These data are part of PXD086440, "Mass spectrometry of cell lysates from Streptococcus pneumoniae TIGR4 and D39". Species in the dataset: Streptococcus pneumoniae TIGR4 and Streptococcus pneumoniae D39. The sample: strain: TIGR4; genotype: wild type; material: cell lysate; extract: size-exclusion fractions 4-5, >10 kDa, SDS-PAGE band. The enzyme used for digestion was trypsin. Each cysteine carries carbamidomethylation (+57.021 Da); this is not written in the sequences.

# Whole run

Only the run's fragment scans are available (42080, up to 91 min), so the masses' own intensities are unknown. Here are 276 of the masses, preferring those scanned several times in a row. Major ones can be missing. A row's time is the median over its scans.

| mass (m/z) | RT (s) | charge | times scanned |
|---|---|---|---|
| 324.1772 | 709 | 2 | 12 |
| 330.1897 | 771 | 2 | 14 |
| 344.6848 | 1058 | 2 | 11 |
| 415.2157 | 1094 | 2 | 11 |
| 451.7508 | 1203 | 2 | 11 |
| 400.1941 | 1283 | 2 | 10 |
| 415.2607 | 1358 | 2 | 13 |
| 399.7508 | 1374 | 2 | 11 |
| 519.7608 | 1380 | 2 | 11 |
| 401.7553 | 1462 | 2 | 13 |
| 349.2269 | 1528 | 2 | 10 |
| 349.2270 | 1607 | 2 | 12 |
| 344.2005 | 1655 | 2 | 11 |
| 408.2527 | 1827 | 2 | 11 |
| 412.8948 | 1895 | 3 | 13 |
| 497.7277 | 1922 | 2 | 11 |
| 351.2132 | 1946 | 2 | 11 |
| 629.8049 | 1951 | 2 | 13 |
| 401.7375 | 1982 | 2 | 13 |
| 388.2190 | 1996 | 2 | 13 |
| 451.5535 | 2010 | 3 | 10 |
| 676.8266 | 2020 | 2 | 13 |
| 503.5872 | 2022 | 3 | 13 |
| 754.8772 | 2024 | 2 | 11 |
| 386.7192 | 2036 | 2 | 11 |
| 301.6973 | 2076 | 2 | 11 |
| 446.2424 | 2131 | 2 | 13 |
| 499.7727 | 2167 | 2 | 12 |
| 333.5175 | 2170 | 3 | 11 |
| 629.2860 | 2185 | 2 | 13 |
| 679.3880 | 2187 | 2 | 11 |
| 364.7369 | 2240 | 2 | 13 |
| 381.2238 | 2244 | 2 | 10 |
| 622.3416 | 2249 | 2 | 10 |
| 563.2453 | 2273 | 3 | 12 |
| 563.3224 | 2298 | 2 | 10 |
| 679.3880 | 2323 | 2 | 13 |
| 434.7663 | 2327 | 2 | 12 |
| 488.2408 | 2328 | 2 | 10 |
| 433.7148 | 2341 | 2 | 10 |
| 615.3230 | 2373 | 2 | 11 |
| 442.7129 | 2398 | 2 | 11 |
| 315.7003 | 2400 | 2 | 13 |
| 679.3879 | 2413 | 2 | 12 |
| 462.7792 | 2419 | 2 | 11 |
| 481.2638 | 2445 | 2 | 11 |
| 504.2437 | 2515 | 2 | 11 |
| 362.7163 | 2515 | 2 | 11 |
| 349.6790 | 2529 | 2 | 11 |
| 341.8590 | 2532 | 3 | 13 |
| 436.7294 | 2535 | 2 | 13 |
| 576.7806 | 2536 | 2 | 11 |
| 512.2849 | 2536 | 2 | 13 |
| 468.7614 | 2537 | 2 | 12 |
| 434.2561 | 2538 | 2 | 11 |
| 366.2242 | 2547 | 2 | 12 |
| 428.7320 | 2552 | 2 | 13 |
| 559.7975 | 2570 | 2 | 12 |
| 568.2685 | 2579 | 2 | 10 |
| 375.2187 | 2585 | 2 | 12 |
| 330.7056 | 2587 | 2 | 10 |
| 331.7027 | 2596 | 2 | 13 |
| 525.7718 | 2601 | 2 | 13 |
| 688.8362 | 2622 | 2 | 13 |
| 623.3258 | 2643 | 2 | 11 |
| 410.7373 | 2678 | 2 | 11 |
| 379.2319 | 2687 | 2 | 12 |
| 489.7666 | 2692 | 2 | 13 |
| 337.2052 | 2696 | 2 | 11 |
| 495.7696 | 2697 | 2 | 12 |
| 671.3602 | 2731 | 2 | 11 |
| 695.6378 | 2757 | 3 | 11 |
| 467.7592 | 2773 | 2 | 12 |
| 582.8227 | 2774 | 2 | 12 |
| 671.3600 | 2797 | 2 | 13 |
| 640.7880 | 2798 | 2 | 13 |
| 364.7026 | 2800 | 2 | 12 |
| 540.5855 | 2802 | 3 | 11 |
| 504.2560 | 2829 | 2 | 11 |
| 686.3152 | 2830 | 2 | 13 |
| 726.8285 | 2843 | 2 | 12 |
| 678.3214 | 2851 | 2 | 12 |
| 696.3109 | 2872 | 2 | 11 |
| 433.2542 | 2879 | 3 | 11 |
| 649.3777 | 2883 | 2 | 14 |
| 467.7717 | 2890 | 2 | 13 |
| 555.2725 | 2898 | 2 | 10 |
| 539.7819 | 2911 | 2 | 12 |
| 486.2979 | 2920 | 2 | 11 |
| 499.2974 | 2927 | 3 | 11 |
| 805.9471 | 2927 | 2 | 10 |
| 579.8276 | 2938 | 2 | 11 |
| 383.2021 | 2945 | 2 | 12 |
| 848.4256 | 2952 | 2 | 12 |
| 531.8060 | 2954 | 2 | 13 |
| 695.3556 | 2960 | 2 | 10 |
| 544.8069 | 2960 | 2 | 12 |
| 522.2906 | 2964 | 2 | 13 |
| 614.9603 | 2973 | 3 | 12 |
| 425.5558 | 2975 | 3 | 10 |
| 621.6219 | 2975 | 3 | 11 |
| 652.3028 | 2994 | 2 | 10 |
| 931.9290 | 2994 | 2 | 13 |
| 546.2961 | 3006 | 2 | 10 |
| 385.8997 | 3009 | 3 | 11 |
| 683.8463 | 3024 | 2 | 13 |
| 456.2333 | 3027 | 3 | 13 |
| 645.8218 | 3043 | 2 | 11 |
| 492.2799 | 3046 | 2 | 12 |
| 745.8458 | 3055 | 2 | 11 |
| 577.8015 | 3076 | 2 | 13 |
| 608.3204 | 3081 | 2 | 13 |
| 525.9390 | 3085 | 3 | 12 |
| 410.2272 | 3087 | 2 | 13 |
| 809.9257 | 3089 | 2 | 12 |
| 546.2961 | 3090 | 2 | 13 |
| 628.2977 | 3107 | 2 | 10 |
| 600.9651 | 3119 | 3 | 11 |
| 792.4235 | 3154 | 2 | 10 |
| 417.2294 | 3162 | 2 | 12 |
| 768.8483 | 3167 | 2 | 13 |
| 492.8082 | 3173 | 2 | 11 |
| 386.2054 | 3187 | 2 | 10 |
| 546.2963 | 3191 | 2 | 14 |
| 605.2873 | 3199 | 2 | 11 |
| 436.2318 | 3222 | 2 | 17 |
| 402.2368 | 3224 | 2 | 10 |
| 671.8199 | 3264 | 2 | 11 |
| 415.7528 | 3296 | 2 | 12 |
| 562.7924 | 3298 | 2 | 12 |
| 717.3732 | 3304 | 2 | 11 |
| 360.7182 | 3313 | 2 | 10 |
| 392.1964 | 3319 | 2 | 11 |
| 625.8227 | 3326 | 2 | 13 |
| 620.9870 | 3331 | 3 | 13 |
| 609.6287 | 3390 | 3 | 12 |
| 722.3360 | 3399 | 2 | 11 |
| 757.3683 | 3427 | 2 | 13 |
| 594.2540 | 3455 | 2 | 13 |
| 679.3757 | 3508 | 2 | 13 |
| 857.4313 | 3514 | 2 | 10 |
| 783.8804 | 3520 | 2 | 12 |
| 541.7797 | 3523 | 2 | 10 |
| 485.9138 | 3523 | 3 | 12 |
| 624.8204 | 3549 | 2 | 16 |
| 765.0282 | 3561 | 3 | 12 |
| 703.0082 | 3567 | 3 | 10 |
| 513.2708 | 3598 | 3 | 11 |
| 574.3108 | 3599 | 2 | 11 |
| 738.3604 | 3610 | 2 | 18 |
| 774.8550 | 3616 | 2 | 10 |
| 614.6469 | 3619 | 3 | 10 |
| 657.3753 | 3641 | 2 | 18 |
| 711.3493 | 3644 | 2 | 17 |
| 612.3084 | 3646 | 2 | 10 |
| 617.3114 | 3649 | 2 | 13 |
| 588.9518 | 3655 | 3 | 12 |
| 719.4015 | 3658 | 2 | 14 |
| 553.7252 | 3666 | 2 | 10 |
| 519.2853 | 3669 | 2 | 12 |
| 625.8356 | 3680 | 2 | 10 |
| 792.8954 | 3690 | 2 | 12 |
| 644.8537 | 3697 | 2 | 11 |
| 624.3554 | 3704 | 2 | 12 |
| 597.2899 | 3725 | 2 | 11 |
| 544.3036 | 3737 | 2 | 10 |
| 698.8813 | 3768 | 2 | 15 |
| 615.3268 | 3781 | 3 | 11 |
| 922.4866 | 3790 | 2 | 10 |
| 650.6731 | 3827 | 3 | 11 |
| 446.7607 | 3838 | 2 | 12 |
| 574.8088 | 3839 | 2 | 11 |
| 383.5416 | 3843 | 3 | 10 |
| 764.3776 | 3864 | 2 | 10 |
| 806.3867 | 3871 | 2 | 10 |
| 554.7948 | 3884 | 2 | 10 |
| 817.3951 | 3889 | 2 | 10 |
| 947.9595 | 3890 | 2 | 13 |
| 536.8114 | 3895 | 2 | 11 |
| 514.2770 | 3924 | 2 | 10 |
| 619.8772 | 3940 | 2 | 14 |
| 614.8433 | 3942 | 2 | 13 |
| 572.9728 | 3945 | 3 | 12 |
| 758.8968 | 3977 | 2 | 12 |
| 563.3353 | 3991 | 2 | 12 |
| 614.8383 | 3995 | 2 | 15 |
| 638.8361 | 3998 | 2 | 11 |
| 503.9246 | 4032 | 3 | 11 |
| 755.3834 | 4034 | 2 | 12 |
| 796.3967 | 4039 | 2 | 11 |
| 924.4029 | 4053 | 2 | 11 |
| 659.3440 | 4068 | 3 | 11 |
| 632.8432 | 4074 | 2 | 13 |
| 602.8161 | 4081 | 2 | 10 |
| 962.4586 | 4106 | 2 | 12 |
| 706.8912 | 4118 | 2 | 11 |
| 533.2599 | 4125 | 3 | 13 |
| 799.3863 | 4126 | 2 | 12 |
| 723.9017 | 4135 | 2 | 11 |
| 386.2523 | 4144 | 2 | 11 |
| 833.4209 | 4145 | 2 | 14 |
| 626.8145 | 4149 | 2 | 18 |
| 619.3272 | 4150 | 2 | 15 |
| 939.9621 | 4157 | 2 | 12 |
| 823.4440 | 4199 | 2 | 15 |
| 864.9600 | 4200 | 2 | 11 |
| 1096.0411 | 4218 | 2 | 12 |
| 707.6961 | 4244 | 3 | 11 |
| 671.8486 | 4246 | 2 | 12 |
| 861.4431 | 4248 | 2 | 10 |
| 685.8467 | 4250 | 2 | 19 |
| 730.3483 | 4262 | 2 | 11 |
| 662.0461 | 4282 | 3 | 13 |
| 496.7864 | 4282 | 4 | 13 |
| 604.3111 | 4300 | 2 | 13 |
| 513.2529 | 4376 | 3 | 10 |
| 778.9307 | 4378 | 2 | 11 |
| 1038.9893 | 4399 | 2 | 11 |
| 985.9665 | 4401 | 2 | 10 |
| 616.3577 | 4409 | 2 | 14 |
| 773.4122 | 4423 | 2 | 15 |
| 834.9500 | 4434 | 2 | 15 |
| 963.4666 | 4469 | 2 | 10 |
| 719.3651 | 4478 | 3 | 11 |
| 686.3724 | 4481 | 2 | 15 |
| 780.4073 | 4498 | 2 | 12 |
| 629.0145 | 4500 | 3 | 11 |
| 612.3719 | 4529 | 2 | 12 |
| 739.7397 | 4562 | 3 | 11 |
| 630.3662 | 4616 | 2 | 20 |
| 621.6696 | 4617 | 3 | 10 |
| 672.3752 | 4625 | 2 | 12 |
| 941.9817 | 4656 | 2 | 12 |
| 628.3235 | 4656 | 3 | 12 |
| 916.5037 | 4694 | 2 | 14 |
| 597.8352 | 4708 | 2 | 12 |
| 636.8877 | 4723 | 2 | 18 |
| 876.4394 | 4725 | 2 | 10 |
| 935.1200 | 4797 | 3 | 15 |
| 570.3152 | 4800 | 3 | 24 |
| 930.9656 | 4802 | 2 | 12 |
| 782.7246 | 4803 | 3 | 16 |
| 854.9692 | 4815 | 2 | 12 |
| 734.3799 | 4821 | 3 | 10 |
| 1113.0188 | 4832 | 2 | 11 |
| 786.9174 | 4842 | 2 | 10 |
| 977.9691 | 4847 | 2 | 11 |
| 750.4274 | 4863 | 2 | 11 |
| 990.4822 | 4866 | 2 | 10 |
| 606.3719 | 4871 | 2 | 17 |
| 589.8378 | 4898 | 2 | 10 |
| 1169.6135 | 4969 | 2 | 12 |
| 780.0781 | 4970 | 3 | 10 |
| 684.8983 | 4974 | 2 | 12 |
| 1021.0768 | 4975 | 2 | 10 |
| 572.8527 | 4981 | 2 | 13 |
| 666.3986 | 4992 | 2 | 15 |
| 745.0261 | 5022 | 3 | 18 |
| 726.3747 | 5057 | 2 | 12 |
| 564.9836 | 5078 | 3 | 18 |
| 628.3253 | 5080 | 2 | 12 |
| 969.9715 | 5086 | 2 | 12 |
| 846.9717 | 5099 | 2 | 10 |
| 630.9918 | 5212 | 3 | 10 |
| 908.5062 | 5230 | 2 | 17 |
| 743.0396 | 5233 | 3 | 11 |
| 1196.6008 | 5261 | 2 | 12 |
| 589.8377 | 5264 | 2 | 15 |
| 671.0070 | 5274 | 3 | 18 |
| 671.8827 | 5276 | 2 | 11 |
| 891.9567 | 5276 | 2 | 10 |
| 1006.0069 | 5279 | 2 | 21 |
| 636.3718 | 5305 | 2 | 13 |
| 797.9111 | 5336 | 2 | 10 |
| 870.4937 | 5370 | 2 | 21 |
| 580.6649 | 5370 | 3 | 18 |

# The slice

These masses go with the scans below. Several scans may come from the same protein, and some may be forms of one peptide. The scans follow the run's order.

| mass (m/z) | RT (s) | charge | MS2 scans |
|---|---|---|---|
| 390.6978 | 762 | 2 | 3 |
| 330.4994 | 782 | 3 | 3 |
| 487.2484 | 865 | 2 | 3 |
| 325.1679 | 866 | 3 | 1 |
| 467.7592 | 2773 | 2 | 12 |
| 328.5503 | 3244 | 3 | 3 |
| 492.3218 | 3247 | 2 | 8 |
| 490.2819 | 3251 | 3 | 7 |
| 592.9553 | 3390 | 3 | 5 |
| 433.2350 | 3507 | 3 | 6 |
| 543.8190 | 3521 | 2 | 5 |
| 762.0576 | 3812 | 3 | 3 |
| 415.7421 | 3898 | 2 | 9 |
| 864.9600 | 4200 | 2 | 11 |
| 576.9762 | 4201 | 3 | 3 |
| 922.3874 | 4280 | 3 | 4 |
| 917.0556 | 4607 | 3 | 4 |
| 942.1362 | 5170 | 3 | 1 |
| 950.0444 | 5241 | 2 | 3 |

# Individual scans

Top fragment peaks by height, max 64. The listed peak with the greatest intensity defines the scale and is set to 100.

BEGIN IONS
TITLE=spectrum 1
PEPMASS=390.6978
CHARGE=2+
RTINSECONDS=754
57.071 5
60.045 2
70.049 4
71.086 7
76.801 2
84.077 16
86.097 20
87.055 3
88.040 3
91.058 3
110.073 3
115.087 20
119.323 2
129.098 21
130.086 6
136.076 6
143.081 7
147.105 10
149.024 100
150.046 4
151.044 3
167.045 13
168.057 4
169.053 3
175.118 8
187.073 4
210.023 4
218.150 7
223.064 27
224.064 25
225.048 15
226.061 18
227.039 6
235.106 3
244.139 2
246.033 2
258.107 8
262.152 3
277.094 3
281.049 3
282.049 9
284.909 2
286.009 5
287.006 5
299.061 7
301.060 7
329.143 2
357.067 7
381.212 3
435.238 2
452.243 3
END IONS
Matches:
1) AAGEAYAK [high, 90%]
Annotated peaks: 115.09 [a2], 130.09 [y1-17], 136.08 [immonium Y], 143.08 [b2], 218.15 [y2], 329.14 [b4], 381.21 [y3], 452.24 [y4]

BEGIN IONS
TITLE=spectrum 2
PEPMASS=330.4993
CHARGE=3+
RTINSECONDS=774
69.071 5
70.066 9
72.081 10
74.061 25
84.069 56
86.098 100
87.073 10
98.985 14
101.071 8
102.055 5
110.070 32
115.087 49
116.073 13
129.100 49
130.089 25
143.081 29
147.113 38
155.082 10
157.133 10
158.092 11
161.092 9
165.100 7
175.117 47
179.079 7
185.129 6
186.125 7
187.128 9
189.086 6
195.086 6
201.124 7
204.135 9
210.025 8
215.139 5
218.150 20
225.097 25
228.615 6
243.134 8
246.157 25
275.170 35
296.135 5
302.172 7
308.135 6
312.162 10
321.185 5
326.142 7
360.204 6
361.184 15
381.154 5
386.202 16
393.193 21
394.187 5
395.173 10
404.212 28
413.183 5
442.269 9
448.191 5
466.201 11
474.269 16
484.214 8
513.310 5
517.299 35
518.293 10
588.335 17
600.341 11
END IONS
Matches:
1) TSHSAIM(ox)AR [very high, 99%]
Annotated peaks: 74.06 [a1], 86.10 [immonium L/I], 110.07 [immonium H], 158.09 [y1-17], 161.09 [a2], 175.12 [y1], 189.09 [b2], 246.16 [y2], 296.14 [internal HSA], 308.14 [b3-18], 326.14 [b3], 393.19 [y3], 395.17 [b4-18], 413.18 [b4], 466.20 [b5-18], 484.21 [b5], 513.31 [y5-64], 600.34 [y6-64]
Looks chimeric with: AALEGAK [z=2] - 143.08 [b2], 147.11 [y1], 218.15 [y2], 275.17 [y3], 404.21 [y4], 517.30 [y5], 588.34 [y6]

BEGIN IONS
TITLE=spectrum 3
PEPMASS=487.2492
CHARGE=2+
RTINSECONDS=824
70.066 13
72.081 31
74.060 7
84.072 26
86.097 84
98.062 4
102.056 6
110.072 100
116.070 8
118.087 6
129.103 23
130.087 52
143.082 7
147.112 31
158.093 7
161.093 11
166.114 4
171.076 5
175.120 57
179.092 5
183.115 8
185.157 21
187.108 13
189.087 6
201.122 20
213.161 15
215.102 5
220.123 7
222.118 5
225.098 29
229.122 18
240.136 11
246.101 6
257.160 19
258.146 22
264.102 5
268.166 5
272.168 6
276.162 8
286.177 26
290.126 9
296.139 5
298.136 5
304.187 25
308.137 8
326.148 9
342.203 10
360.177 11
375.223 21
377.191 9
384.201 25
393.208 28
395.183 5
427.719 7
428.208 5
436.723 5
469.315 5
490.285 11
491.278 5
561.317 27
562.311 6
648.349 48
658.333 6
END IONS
Against scan 2, this peptide measures about 15.99 Da lighter. Recurring here: scan 2's b2, b3 and y1. Moved by the same mass: that scan's y3 to 377.19.
Matches:
1) TSHSAIMAR [very high, 99%]
Annotated peaks: 74.06 [a1], 86.10 [immonium L/I], 110.07 [immonium H], 158.09 [y1-17], 161.09 [a2], 171.08 [b2-18], 175.12 [y1], 189.09 [b2], 225.10 [internal SH], 308.14 [b3-18], 326.15 [b3], 377.19 [y3], 384.20 [y7-18^2], 393.21 [y7^2], 427.72 [y8-18^2], 428.21 [y8-17^2], 436.72 [y8^2], 490.29 [y4], 561.32 [y5], 648.35 [y6]

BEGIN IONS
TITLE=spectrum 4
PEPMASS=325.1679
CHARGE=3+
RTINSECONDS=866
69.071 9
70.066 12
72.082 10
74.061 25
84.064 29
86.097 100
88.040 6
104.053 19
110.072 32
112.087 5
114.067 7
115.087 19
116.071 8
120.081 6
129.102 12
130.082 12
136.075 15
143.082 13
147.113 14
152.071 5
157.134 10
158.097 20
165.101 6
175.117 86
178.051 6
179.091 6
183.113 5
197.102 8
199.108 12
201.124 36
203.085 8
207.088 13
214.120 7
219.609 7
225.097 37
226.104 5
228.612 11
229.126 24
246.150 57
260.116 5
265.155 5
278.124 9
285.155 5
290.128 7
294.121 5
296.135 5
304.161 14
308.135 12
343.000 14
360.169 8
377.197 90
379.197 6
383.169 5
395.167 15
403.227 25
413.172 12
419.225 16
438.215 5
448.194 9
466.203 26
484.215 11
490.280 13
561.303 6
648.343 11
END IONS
The same neutral mass as scan 3, at another charge. Shared peaks include that scan's y1, y3, y4, y5 and y6.
Matches:
1) TSHSAIMAR [very high, 99%]
Annotated peaks: 74.06 [a1], 86.10 [immonium L/I], 104.05 [immonium M], 110.07 [immonium H], 112.09 [immonium R-17], 175.12 [y1], 197.10 [internal SH-28], 203.09 [internal MA], 207.09 [b4^2], 225.10 [internal SH], 229.13 [y2-17], 246.15 [y2], 278.12 [internal HSA-18], 296.14 [internal HSA], 308.14 [b3-18], 360.17 [y3-17], 377.20 [y3], 395.17 [b4-18], 413.17 [b4], 466.20 [b5-18], 484.22 [b5], 490.28 [y4], 561.30 [y5], 648.34 [y6]

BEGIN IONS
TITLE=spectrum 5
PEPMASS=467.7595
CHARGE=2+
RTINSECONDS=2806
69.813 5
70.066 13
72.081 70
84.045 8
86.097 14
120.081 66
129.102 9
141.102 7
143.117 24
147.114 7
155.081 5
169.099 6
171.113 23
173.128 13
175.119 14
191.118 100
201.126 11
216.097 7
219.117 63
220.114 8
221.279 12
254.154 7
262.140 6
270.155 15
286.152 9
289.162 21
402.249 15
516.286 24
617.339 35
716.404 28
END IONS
Matches:
1) AFVTNIGGR [very high, 99%]
Annotated peaks: 72.08 [immonium V], 86.10 [immonium L/I], 120.08 [immonium F], 143.12 [internal IG-28], 171.11 [internal IG], 173.13 [internal VT-28], 175.12 [y1], 191.12 [a2], 201.13 [internal VT], 216.10 [internal TN], 219.12 [b2], 289.16 [y3], 402.25 [y4], 516.29 [y5], 617.34 [y6], 716.40 [y7]

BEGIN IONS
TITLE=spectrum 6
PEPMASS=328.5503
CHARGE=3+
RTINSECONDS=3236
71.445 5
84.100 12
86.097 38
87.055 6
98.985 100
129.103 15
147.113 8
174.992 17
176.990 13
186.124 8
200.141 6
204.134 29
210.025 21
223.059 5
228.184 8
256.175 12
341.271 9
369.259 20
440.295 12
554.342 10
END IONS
Matches:
1) RVLANLLGK [very high, 99%]
Annotated peaks: 86.10 [immonium L/I], 87.06 [immonium N], 129.10 [y1-18], 147.11 [y1], 186.12 [y2-18], 204.13 [y2], 228.18 [a2], 256.18 [b2], 341.27 [a3], 369.26 [b3], 440.30 [b4], 554.34 [b5]

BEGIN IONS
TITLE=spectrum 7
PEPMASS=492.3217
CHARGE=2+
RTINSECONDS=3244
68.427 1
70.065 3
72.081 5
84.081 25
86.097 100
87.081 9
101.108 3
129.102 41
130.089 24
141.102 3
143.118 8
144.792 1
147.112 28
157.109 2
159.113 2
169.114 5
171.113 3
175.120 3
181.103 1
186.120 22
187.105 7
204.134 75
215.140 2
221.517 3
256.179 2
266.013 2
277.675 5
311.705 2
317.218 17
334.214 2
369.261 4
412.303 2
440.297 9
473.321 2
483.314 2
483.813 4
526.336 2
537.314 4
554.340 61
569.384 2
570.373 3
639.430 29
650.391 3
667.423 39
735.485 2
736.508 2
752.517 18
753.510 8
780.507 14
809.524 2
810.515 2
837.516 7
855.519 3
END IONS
The same neutral mass as scan 6, in a different charge state and at about the same time. Recurring here: that scan's b2, b3, b4, b5, y1 and y2.
Matches:
1) RVLANLLGK [very high, 99%]
Annotated peaks: 72.08 [immonium V], 84.08 [immonium K-17], 86.10 [immonium L/I], 101.11 [immonium K], 129.10 [y1-18], 143.12 [internal LG-28], 147.11 [y1], 171.11 [internal LG], 187.11 [y2-17], 204.13 [y2], 256.18 [b2], 277.68 [b5^2], 317.22 [y3], 334.21 [b6^2], 369.26 [b3], 412.30 [a4], 440.30 [b4], 483.31 [parent-18^2], 537.31 [b5-17], 554.34 [b5], 639.43 [a6], 650.39 [b6-17], 667.42 [b6], 752.52 [a7], 780.51 [b7]

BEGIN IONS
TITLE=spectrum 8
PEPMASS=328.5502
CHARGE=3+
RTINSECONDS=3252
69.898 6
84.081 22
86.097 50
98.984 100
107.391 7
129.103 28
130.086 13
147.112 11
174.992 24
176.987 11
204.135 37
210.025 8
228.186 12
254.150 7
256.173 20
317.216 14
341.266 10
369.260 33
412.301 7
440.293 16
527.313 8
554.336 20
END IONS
The same neutral mass as scan 7, at another charge and at about the same time. Shared peaks include that scan's b2, b3, b4, b5, y1, y2 and y3.
Matches:
1) RVLANLLGK [very high, 99%]
Annotated peaks: 84.08 [immonium K-17], 86.10 [immonium L/I], 129.10 [y1-18], 130.09 [y1-17], 147.11 [y1], 204.14 [y2], 228.19 [a2], 256.17 [b2], 317.22 [y3], 341.27 [a3], 369.26 [b3], 412.30 [a4], 440.29 [b4], 527.31 [y5-17], 554.34 [b5]

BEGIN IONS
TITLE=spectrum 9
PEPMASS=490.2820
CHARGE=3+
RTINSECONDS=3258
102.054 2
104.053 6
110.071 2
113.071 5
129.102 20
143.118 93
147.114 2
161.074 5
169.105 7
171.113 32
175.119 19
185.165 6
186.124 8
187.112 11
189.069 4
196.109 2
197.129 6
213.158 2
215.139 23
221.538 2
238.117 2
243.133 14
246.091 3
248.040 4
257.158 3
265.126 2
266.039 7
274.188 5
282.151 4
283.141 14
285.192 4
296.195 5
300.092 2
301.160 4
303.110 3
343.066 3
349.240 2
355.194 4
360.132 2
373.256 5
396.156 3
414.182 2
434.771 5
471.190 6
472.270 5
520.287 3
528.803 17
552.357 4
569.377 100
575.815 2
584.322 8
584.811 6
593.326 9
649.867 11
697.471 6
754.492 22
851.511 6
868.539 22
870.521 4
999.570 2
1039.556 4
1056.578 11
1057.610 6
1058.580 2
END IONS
Matches:
1) AVLEGMNGKPVVVR [very high, 99%]
Annotated peaks: 102.05 [immonium E], 104.05 [immonium M], 143.12 [a2], 161.07 [internal GM-28], 171.11 [b2], 175.12 [y1], 185.17 [internal VL-28], 186.12 [internal GK], 189.07 [internal GM], 197.13 [internal PV], 213.16 [internal VL], 215.14 [internal LE-28], 243.13 [internal LE], 246.09 [internal MN], 257.16 [y2-17], 274.19 [y2], 285.19 [y5^2], 296.20 [internal PVV], 303.11 [internal GMN], 349.24 [y6^2], 360.13 [internal GMNG], 373.26 [y3], 434.77 [y8^2], 520.29 [y10-17^2], 528.80 [y10^2], 569.38 [y5], 584.32 [y11-18^2], 584.81 [y11-17^2], 593.33 [y11^2], 649.87 [y12^2], 697.47 [y6], 754.49 [y7], 851.51 [y8-17], 868.54 [y8], 999.57 [y9]

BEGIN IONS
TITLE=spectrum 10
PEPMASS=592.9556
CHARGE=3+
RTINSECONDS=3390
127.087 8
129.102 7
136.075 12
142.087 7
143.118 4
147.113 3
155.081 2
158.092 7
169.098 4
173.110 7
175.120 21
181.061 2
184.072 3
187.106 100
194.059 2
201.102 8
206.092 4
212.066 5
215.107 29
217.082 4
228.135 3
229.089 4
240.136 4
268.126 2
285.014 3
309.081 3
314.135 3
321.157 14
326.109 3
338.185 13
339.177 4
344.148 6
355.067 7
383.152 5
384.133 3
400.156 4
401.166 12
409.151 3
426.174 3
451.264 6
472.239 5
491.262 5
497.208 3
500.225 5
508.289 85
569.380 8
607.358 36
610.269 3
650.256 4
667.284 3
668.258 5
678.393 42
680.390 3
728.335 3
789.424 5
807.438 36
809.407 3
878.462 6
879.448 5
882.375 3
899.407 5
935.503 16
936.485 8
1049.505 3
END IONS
Matches:
1) DVEGVNNNGAEAVGLYR [very high, 99%]
Annotated peaks: 136.08 [immonium Y], 158.09 [y1-17], 175.12 [y1], 187.11 [a2], 228.14 [internal AVG], 321.16 [y2-17], 338.19 [y2], 344.15 [b3], 383.15 [b4-18], 400.16 [internal NNNG], 401.17 [b4], 451.26 [y3], 491.26 [y4-17], 508.29 [y4], 607.36 [y5], 678.39 [y6], 728.34 [b7], 789.42 [y7-18], 807.44 [y7], 878.46 [y8], 882.38 [b9-17], 935.50 [y9]

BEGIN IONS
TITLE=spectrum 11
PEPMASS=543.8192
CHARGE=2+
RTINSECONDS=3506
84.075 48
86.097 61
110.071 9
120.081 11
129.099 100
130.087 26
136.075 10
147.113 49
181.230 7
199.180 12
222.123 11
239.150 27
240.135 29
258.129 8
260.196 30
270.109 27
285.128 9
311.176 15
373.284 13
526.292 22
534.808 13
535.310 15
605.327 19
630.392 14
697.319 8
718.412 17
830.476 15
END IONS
Matches:
1) QKAEWALLK [very high, 99%]
Annotated peaks: 86.10 [immonium L/I], 130.09 [y1-17], 147.11 [y1], 239.15 [b2-18], 240.14 [b2-17], 260.20 [y2], 311.18 [b3-17], 373.28 [y3], 534.81 [parent-18^2], 535.31 [parent-17^2], 630.39 [y5], 697.32 [b6-17], 830.48 [y7]

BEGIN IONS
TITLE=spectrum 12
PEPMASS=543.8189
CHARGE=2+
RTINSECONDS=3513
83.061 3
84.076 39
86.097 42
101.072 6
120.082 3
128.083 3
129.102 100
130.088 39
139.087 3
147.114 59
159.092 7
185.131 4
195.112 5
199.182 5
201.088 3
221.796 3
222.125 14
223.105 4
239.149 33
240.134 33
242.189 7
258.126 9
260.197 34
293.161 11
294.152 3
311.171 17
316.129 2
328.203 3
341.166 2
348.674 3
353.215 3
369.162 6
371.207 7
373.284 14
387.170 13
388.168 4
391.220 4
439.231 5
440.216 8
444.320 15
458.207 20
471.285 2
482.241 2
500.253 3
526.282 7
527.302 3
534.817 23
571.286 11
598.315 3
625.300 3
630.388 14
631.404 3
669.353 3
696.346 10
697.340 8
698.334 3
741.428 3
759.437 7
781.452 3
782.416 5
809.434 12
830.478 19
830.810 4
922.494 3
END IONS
Same precursor as scan 11 and at about the same time. The peaks in common include that scan's y1, y2, y3, y5 and y7.
Matches:
1) QKAEWALLK [very high, 99%]
Annotated peaks: 86.10 [immonium L/I], 101.07 [a1], 129.10 [y1-18], 130.09 [y1-17], 147.11 [y1], 159.09 [immonium W], 185.13 [internal AL], 201.09 [internal AE], 239.15 [b2-18], 240.13 [b2-17], 242.19 [y2-18], 258.13 [internal WA], 260.20 [y2], 311.17 [b3-17], 316.13 [internal EW], 328.20 [b3], 348.67 [b6-18^2], 371.21 [internal WAL], 373.28 [y3], 387.17 [internal AEW], 439.23 [b4-18], 440.22 [b4-17], 444.32 [y4], 458.21 [internal AEWA], 471.29 [y8-17^2], 500.25 [internal EWAL], 534.82 [parent-18^2], 625.30 [b5-18], 630.39 [y5], 696.35 [b6-18], 697.34 [b6-17], 741.43 [y6-18], 759.44 [y6], 809.43 [b7-18], 830.48 [y7]

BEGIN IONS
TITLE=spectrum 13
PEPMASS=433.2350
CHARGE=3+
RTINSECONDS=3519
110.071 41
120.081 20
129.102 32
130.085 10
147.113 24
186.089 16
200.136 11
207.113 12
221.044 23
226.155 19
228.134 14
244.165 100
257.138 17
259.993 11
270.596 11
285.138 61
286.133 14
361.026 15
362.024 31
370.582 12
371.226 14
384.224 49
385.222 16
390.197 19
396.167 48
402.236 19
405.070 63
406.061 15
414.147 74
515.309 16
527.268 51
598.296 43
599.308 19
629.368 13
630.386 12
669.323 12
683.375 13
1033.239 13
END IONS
Matches:
1) HFELAANIGTPK [very high, 99%]
Annotated peaks: 110.07 [immonium H], 120.08 [immonium F], 129.10 [y1-18], 130.09 [y1-17], 147.11 [y1], 186.09 [internal AN], 226.16 [y2-18], 228.13 [internal NI], 244.17 [y2], 257.14 [a2], 285.14 [b2], 384.22 [y4-18], 396.17 [b3-18], 402.24 [y4], 515.31 [y5], 527.27 [b4], 598.30 [b5], 629.37 [y6], 669.32 [b6], 683.38 [y7-17]

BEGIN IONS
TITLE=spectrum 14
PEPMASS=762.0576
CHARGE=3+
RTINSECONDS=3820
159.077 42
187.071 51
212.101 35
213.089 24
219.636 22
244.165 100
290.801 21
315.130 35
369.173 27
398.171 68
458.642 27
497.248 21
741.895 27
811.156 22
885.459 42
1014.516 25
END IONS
Matches:
1) DAQTVTADGKHFELAANIGTPK [low, 60%]
2) something unlisted [low, 40%]
Annotated peaks: 159.08 [a2], 187.07 [b2], 244.17 [y2], 315.13 [b3], 398.17 [b4-18], 741.90 [y14^2], 885.46 [y17^2]

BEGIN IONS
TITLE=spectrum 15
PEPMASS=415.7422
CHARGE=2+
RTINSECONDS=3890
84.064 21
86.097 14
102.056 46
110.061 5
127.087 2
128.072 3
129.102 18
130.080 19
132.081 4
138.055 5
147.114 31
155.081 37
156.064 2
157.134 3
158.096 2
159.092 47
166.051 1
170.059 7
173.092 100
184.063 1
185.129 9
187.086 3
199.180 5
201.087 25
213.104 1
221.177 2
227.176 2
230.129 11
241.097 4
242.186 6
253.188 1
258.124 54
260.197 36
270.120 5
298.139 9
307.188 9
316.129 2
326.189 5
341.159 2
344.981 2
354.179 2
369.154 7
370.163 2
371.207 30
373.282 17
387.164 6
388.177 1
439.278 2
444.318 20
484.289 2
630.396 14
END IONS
Compared with scan 12, the neutral mass is about 256.15 Da lighter. Recurring here: that scan's y1, y2, y3, y4 and y5.
Matches:
1) AEWALLK [very high, 99%]
Annotated peaks: 86.10 [immonium L/I], 102.06 [immonium E], 129.10 [y1-18], 147.11 [y1], 157.13 [internal AL-28], 159.09 [immonium W], 173.09 [a2], 185.13 [internal AL], 199.18 [internal LL-28], 201.09 [b2], 227.18 [internal LL], 230.13 [internal WA-28], 242.19 [y2-18], 258.12 [internal WA], 260.20 [y2], 307.19 [y5-17^2], 316.13 [internal EW], 369.15 [b3-18], 371.21 [internal WAL], 373.28 [y3], 387.16 [b3], 444.32 [y4], 484.29 [internal WALL], 630.40 [y5]

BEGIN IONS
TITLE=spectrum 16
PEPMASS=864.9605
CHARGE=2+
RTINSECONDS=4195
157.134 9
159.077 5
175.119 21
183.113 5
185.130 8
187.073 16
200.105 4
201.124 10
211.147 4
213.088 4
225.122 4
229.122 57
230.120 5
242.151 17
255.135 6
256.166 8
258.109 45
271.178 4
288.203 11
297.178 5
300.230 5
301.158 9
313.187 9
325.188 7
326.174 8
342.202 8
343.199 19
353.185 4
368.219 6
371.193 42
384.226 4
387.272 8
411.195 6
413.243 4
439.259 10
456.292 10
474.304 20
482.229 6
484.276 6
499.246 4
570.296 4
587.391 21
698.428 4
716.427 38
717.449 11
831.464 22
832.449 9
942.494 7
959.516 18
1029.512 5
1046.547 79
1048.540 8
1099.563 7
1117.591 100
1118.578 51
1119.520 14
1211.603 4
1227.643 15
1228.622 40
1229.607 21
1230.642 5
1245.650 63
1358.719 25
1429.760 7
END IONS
Matches:
1) LDAALQASQDELSVIR [very high, 99%]
Annotated peaks: 157.13 [internal AL-28], 159.08 [internal AS], 175.12 [y1], 185.13 [internal AL], 187.07 [internal DA], 200.11 [internal QA], 201.12 [a2], 229.12 [b2], 242.15 [internal LQ], 256.17 [internal AAL], 258.11 [internal DAA], 271.18 [y2-17], 288.20 [y2], 313.19 [internal ALQ], 343.20 [a4], 353.19 [b4-18], 371.19 [b4], 384.23 [internal AALQ], 387.27 [y3], 456.29 [y4-18], 474.30 [y4], 484.28 [b5], 587.39 [y5], 698.43 [y6-18], 716.43 [y6], 831.46 [y7], 942.49 [y8-17], 959.52 [y8], 1029.51 [y9-17], 1046.55 [y9], 1099.56 [y10-18], 1117.59 [y10], 1227.64 [y11-18], 1228.62 [y11-17], 1245.65 [y11], 1358.72 [y12], 1429.76 [y13]

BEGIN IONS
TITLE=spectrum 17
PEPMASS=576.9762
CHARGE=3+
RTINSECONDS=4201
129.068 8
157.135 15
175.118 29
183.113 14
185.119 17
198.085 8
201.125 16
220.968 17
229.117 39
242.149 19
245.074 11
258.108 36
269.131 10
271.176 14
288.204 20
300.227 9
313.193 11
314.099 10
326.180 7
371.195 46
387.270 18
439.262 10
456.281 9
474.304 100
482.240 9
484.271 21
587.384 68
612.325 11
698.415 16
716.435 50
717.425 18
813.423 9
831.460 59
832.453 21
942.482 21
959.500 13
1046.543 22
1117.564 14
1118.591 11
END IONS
Same neutral mass as scan 16, in a different charge state and at about the same time. The peaks in common include that scan's y2, y3, y4, y5, y6, y7, y8 and y9.
Matches:
1) LDAALQASQDELSVIR [very high, 99%]
Annotated peaks: 175.12 [y1], 201.13 [a2], 229.12 [b2], 242.15 [internal LQ], 245.07 [internal DE], 258.11 [internal DAA], 271.18 [y2-17], 288.20 [y2], 371.20 [b4], 387.27 [y3], 456.28 [a5], 474.30 [y4], 484.27 [b5], 587.38 [y5], 612.33 [b6], 698.42 [y6-18], 716.44 [y6], 831.46 [y7], 942.48 [y8-17], 959.50 [y8], 1046.54 [y9], 1117.56 [y10]

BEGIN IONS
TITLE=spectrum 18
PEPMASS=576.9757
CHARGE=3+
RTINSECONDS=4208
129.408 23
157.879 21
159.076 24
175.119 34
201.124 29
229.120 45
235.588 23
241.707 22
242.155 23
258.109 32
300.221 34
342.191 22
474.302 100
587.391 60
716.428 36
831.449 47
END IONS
Same neutral mass as scan 16, at another charge and at about the same time. Shared peaks include scan 16's b2, y1, y4, y5, y6 and y7.
Matches:
1) LDAALQASQDELSVIR [high, 90%]
Annotated peaks: 159.08 [internal AS], 175.12 [y1], 201.12 [a2], 229.12 [b2], 258.11 [internal DAA], 474.30 [y4], 587.39 [y5], 716.43 [y6], 831.45 [y7]

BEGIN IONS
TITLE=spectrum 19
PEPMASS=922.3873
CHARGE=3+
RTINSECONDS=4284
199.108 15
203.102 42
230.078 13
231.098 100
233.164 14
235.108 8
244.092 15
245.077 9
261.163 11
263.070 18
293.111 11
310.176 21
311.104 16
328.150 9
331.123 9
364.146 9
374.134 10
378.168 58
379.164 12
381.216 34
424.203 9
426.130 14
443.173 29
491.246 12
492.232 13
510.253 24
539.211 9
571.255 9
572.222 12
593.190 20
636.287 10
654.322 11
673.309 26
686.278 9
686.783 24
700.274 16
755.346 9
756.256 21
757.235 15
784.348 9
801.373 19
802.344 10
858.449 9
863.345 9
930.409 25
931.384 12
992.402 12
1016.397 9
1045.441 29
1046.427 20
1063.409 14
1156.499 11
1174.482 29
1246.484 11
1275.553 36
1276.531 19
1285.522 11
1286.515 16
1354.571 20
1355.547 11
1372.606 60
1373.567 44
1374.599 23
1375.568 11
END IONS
Matches:
1) TEFLYM(ox)DSQDFPTEDEQYEAYK [very high, 99%]
Annotated peaks: 199.11 [internal PT], 203.10 [a2], 231.10 [b2], 235.11 [internal AY], 244.09 [internal QD], 245.08 [internal ED], 263.07 [internal M(ox)D], 293.11 [internal YE], 310.18 [y2], 311.10 [internal YM(ox)], 328.15 [internal PTE], 331.12 [internal DSQ], 364.15 [internal YEA], 378.17 [b3], 381.22 [y3], 426.13 [internal YM(ox)D], 443.17 [internal PTED], 491.25 [b4], 510.25 [y4], 539.21 [internal LYM(ox)D], 571.26 [internal FLYM(ox)], 654.32 [b5], 673.31 [y5], 700.27 [internal PTEDEQ], 784.35 [y6-17], 801.37 [y6], 930.41 [y7], 1045.44 [y8], 1156.50 [y9-18], 1174.48 [y9], 1246.48 [b10], 1275.55 [y10], 1354.57 [y11-18], 1355.55 [y11-17], 1372.61 [y11], 1375.57 [b11-18]

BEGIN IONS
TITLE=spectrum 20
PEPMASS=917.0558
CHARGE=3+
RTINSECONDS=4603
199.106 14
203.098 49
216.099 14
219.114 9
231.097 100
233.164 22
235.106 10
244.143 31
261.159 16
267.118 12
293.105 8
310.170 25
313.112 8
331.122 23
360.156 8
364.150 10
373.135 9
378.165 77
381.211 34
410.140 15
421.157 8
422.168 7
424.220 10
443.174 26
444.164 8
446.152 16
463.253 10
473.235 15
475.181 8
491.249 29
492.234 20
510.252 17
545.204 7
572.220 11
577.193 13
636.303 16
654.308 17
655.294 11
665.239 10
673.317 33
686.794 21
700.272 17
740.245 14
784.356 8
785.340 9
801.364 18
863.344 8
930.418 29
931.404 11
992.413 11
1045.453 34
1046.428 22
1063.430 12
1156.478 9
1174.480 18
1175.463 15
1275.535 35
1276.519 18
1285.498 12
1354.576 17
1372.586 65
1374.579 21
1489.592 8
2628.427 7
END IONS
Compared with scan 19, this peptide measures about 15.99 Da lighter. The peaks in common include scan 19's y4, y5, y6, y7, y8, y9, y10 and y11.
Matches:
1) TEFLYMDSQDFPTEDEQYEAYK [very high, 99%]
Annotated peaks: 199.11 [internal PT], 216.10 [internal SQ], 231.10 [b2], 233.16 [internal FL-28], 235.11 [internal AY], 261.16 [internal FL], 310.17 [y2], 313.11 [internal DSQ-18], 331.12 [internal DSQ], 360.16 [b3-18], 364.15 [internal YEA], 373.14 [internal DEQ], 378.17 [b3], 381.21 [y3], 424.22 [internal FLY], 443.17 [internal PTED], 446.15 [internal DSQD], 463.25 [a4], 473.24 [b4-18], 491.25 [b4], 510.25 [y4], 572.22 [internal PTEDE], 636.30 [b5-18], 654.31 [b5], 673.32 [y5], 686.79 [y11^2], 700.27 [internal PTEDEQ], 784.36 [y6-17], 785.34 [b6], 801.36 [y6], 930.42 [y7], 1045.45 [y8], 1156.48 [y9-18], 1174.48 [y9], 1275.54 [y10], 1354.58 [y11-18], 1372.59 [y11]

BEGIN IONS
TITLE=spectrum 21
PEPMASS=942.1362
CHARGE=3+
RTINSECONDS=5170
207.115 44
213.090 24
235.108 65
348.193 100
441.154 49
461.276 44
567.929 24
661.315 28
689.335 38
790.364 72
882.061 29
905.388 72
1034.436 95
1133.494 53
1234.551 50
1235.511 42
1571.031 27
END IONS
Matches:
1) AYLLVQPDLSFETITVEDTNAEEAR [high, 90%]
Annotated peaks: 207.12 [a2], 235.11 [b2], 348.19 [b3], 461.28 [b4], 689.34 [y6], 790.36 [y7], 905.39 [y8], 1034.44 [y9], 1133.49 [y10], 1234.55 [y11]

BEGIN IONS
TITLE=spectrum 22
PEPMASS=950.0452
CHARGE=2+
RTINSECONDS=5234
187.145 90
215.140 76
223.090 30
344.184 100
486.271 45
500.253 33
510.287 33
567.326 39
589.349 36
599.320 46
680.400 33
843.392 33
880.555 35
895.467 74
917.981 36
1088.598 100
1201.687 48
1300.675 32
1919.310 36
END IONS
Matches:
1) TLEIAAVLGTNNITEIVK [high, 90%]
Annotated peaks: 187.15 [a2], 215.14 [b2], 344.18 [b3], 510.29 [b5-18], 680.40 [b7-18], 1088.60 [y10], 1201.69 [y11]

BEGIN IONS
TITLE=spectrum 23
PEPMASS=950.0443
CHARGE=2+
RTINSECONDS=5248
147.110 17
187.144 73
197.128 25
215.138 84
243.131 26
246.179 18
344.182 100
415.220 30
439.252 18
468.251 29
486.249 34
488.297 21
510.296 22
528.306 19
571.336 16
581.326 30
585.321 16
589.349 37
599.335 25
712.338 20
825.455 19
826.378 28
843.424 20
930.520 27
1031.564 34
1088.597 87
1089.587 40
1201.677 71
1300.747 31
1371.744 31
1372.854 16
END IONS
The same precursor as scan 22 and at about the same time. The peaks in common include scan 22's b2, b3, y10 and y11.
Matches:
1) TLEIAAVLGTNNITEIVK [very high, 99%]
Annotated peaks: 147.11 [y1], 187.14 [a2], 197.13 [b2-18], 215.14 [b2], 243.13 [internal LE], 246.18 [y2], 344.18 [b3], 439.25 [b4-18], 488.30 [y4], 510.30 [b5-18], 528.31 [b5], 571.34 [y5-18], 581.33 [b6-18], 589.35 [y5], 599.34 [b6], 930.52 [y8], 1031.56 [y9], 1088.60 [y10], 1201.68 [y11], 1300.75 [y12]

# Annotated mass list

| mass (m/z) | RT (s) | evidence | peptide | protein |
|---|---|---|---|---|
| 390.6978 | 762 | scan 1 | AAGEAYAK | ptsI |
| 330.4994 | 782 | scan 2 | TSHSAIM(ox)AR | ptsI |
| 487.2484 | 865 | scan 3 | TSHSAIMAR | ptsI |
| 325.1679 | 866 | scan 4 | TSHSAIMAR | ptsI |
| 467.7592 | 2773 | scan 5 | AFVTNIGGR | ptsI |
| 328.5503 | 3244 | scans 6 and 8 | RVLANLLGK | ptsI |
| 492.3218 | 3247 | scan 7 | RVLANLLGK | ptsI |
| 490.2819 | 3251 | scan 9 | AVLEGMNGKPVVVR | ptsI |
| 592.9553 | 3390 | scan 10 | DVEGVNNNGAEAVGLYR | ptsI |
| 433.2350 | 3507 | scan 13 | HFELAANIGTPK | ptsI |
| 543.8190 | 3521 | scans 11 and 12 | QKAEWALLK | ptsI |
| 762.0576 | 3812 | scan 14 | DAQTVTADGKHFELAANIGTPK (uncertain) | ptsI, if the peptide is right |
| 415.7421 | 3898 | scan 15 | AEWALLK | ptsI |
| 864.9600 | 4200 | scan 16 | LDAALQASQDELSVIR | ptsI |
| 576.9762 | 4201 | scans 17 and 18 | LDAALQASQDELSVIR | ptsI |
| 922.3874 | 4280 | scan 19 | TEFLYM(ox)DSQDFPTEDEQYEAYK | ptsI |
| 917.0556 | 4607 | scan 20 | TEFLYMDSQDFPTEDEQYEAYK | ptsI |
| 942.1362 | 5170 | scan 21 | AYLLVQPDLSFETITVEDTNAEEAR | ptsI |
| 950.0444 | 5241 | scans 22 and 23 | TLEIAAVLGTNNITEIVK | ptsI |

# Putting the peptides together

- Scans 1, 2, 3, 4, 5, 6, 7, 8, 9, 10, 11, 12, 13, 15, 16, 17, 18, 19, 20, 21, 22 and 23: 13 peptides of Phosphoenolpyruvate-protein phosphotransferase (ptsI, A0A0H2ZMY1). These scans cover residues 19-59, 138-146, 180-215, 243-259 and 270-334 of its 577 residues. Scan 14 may belong here too.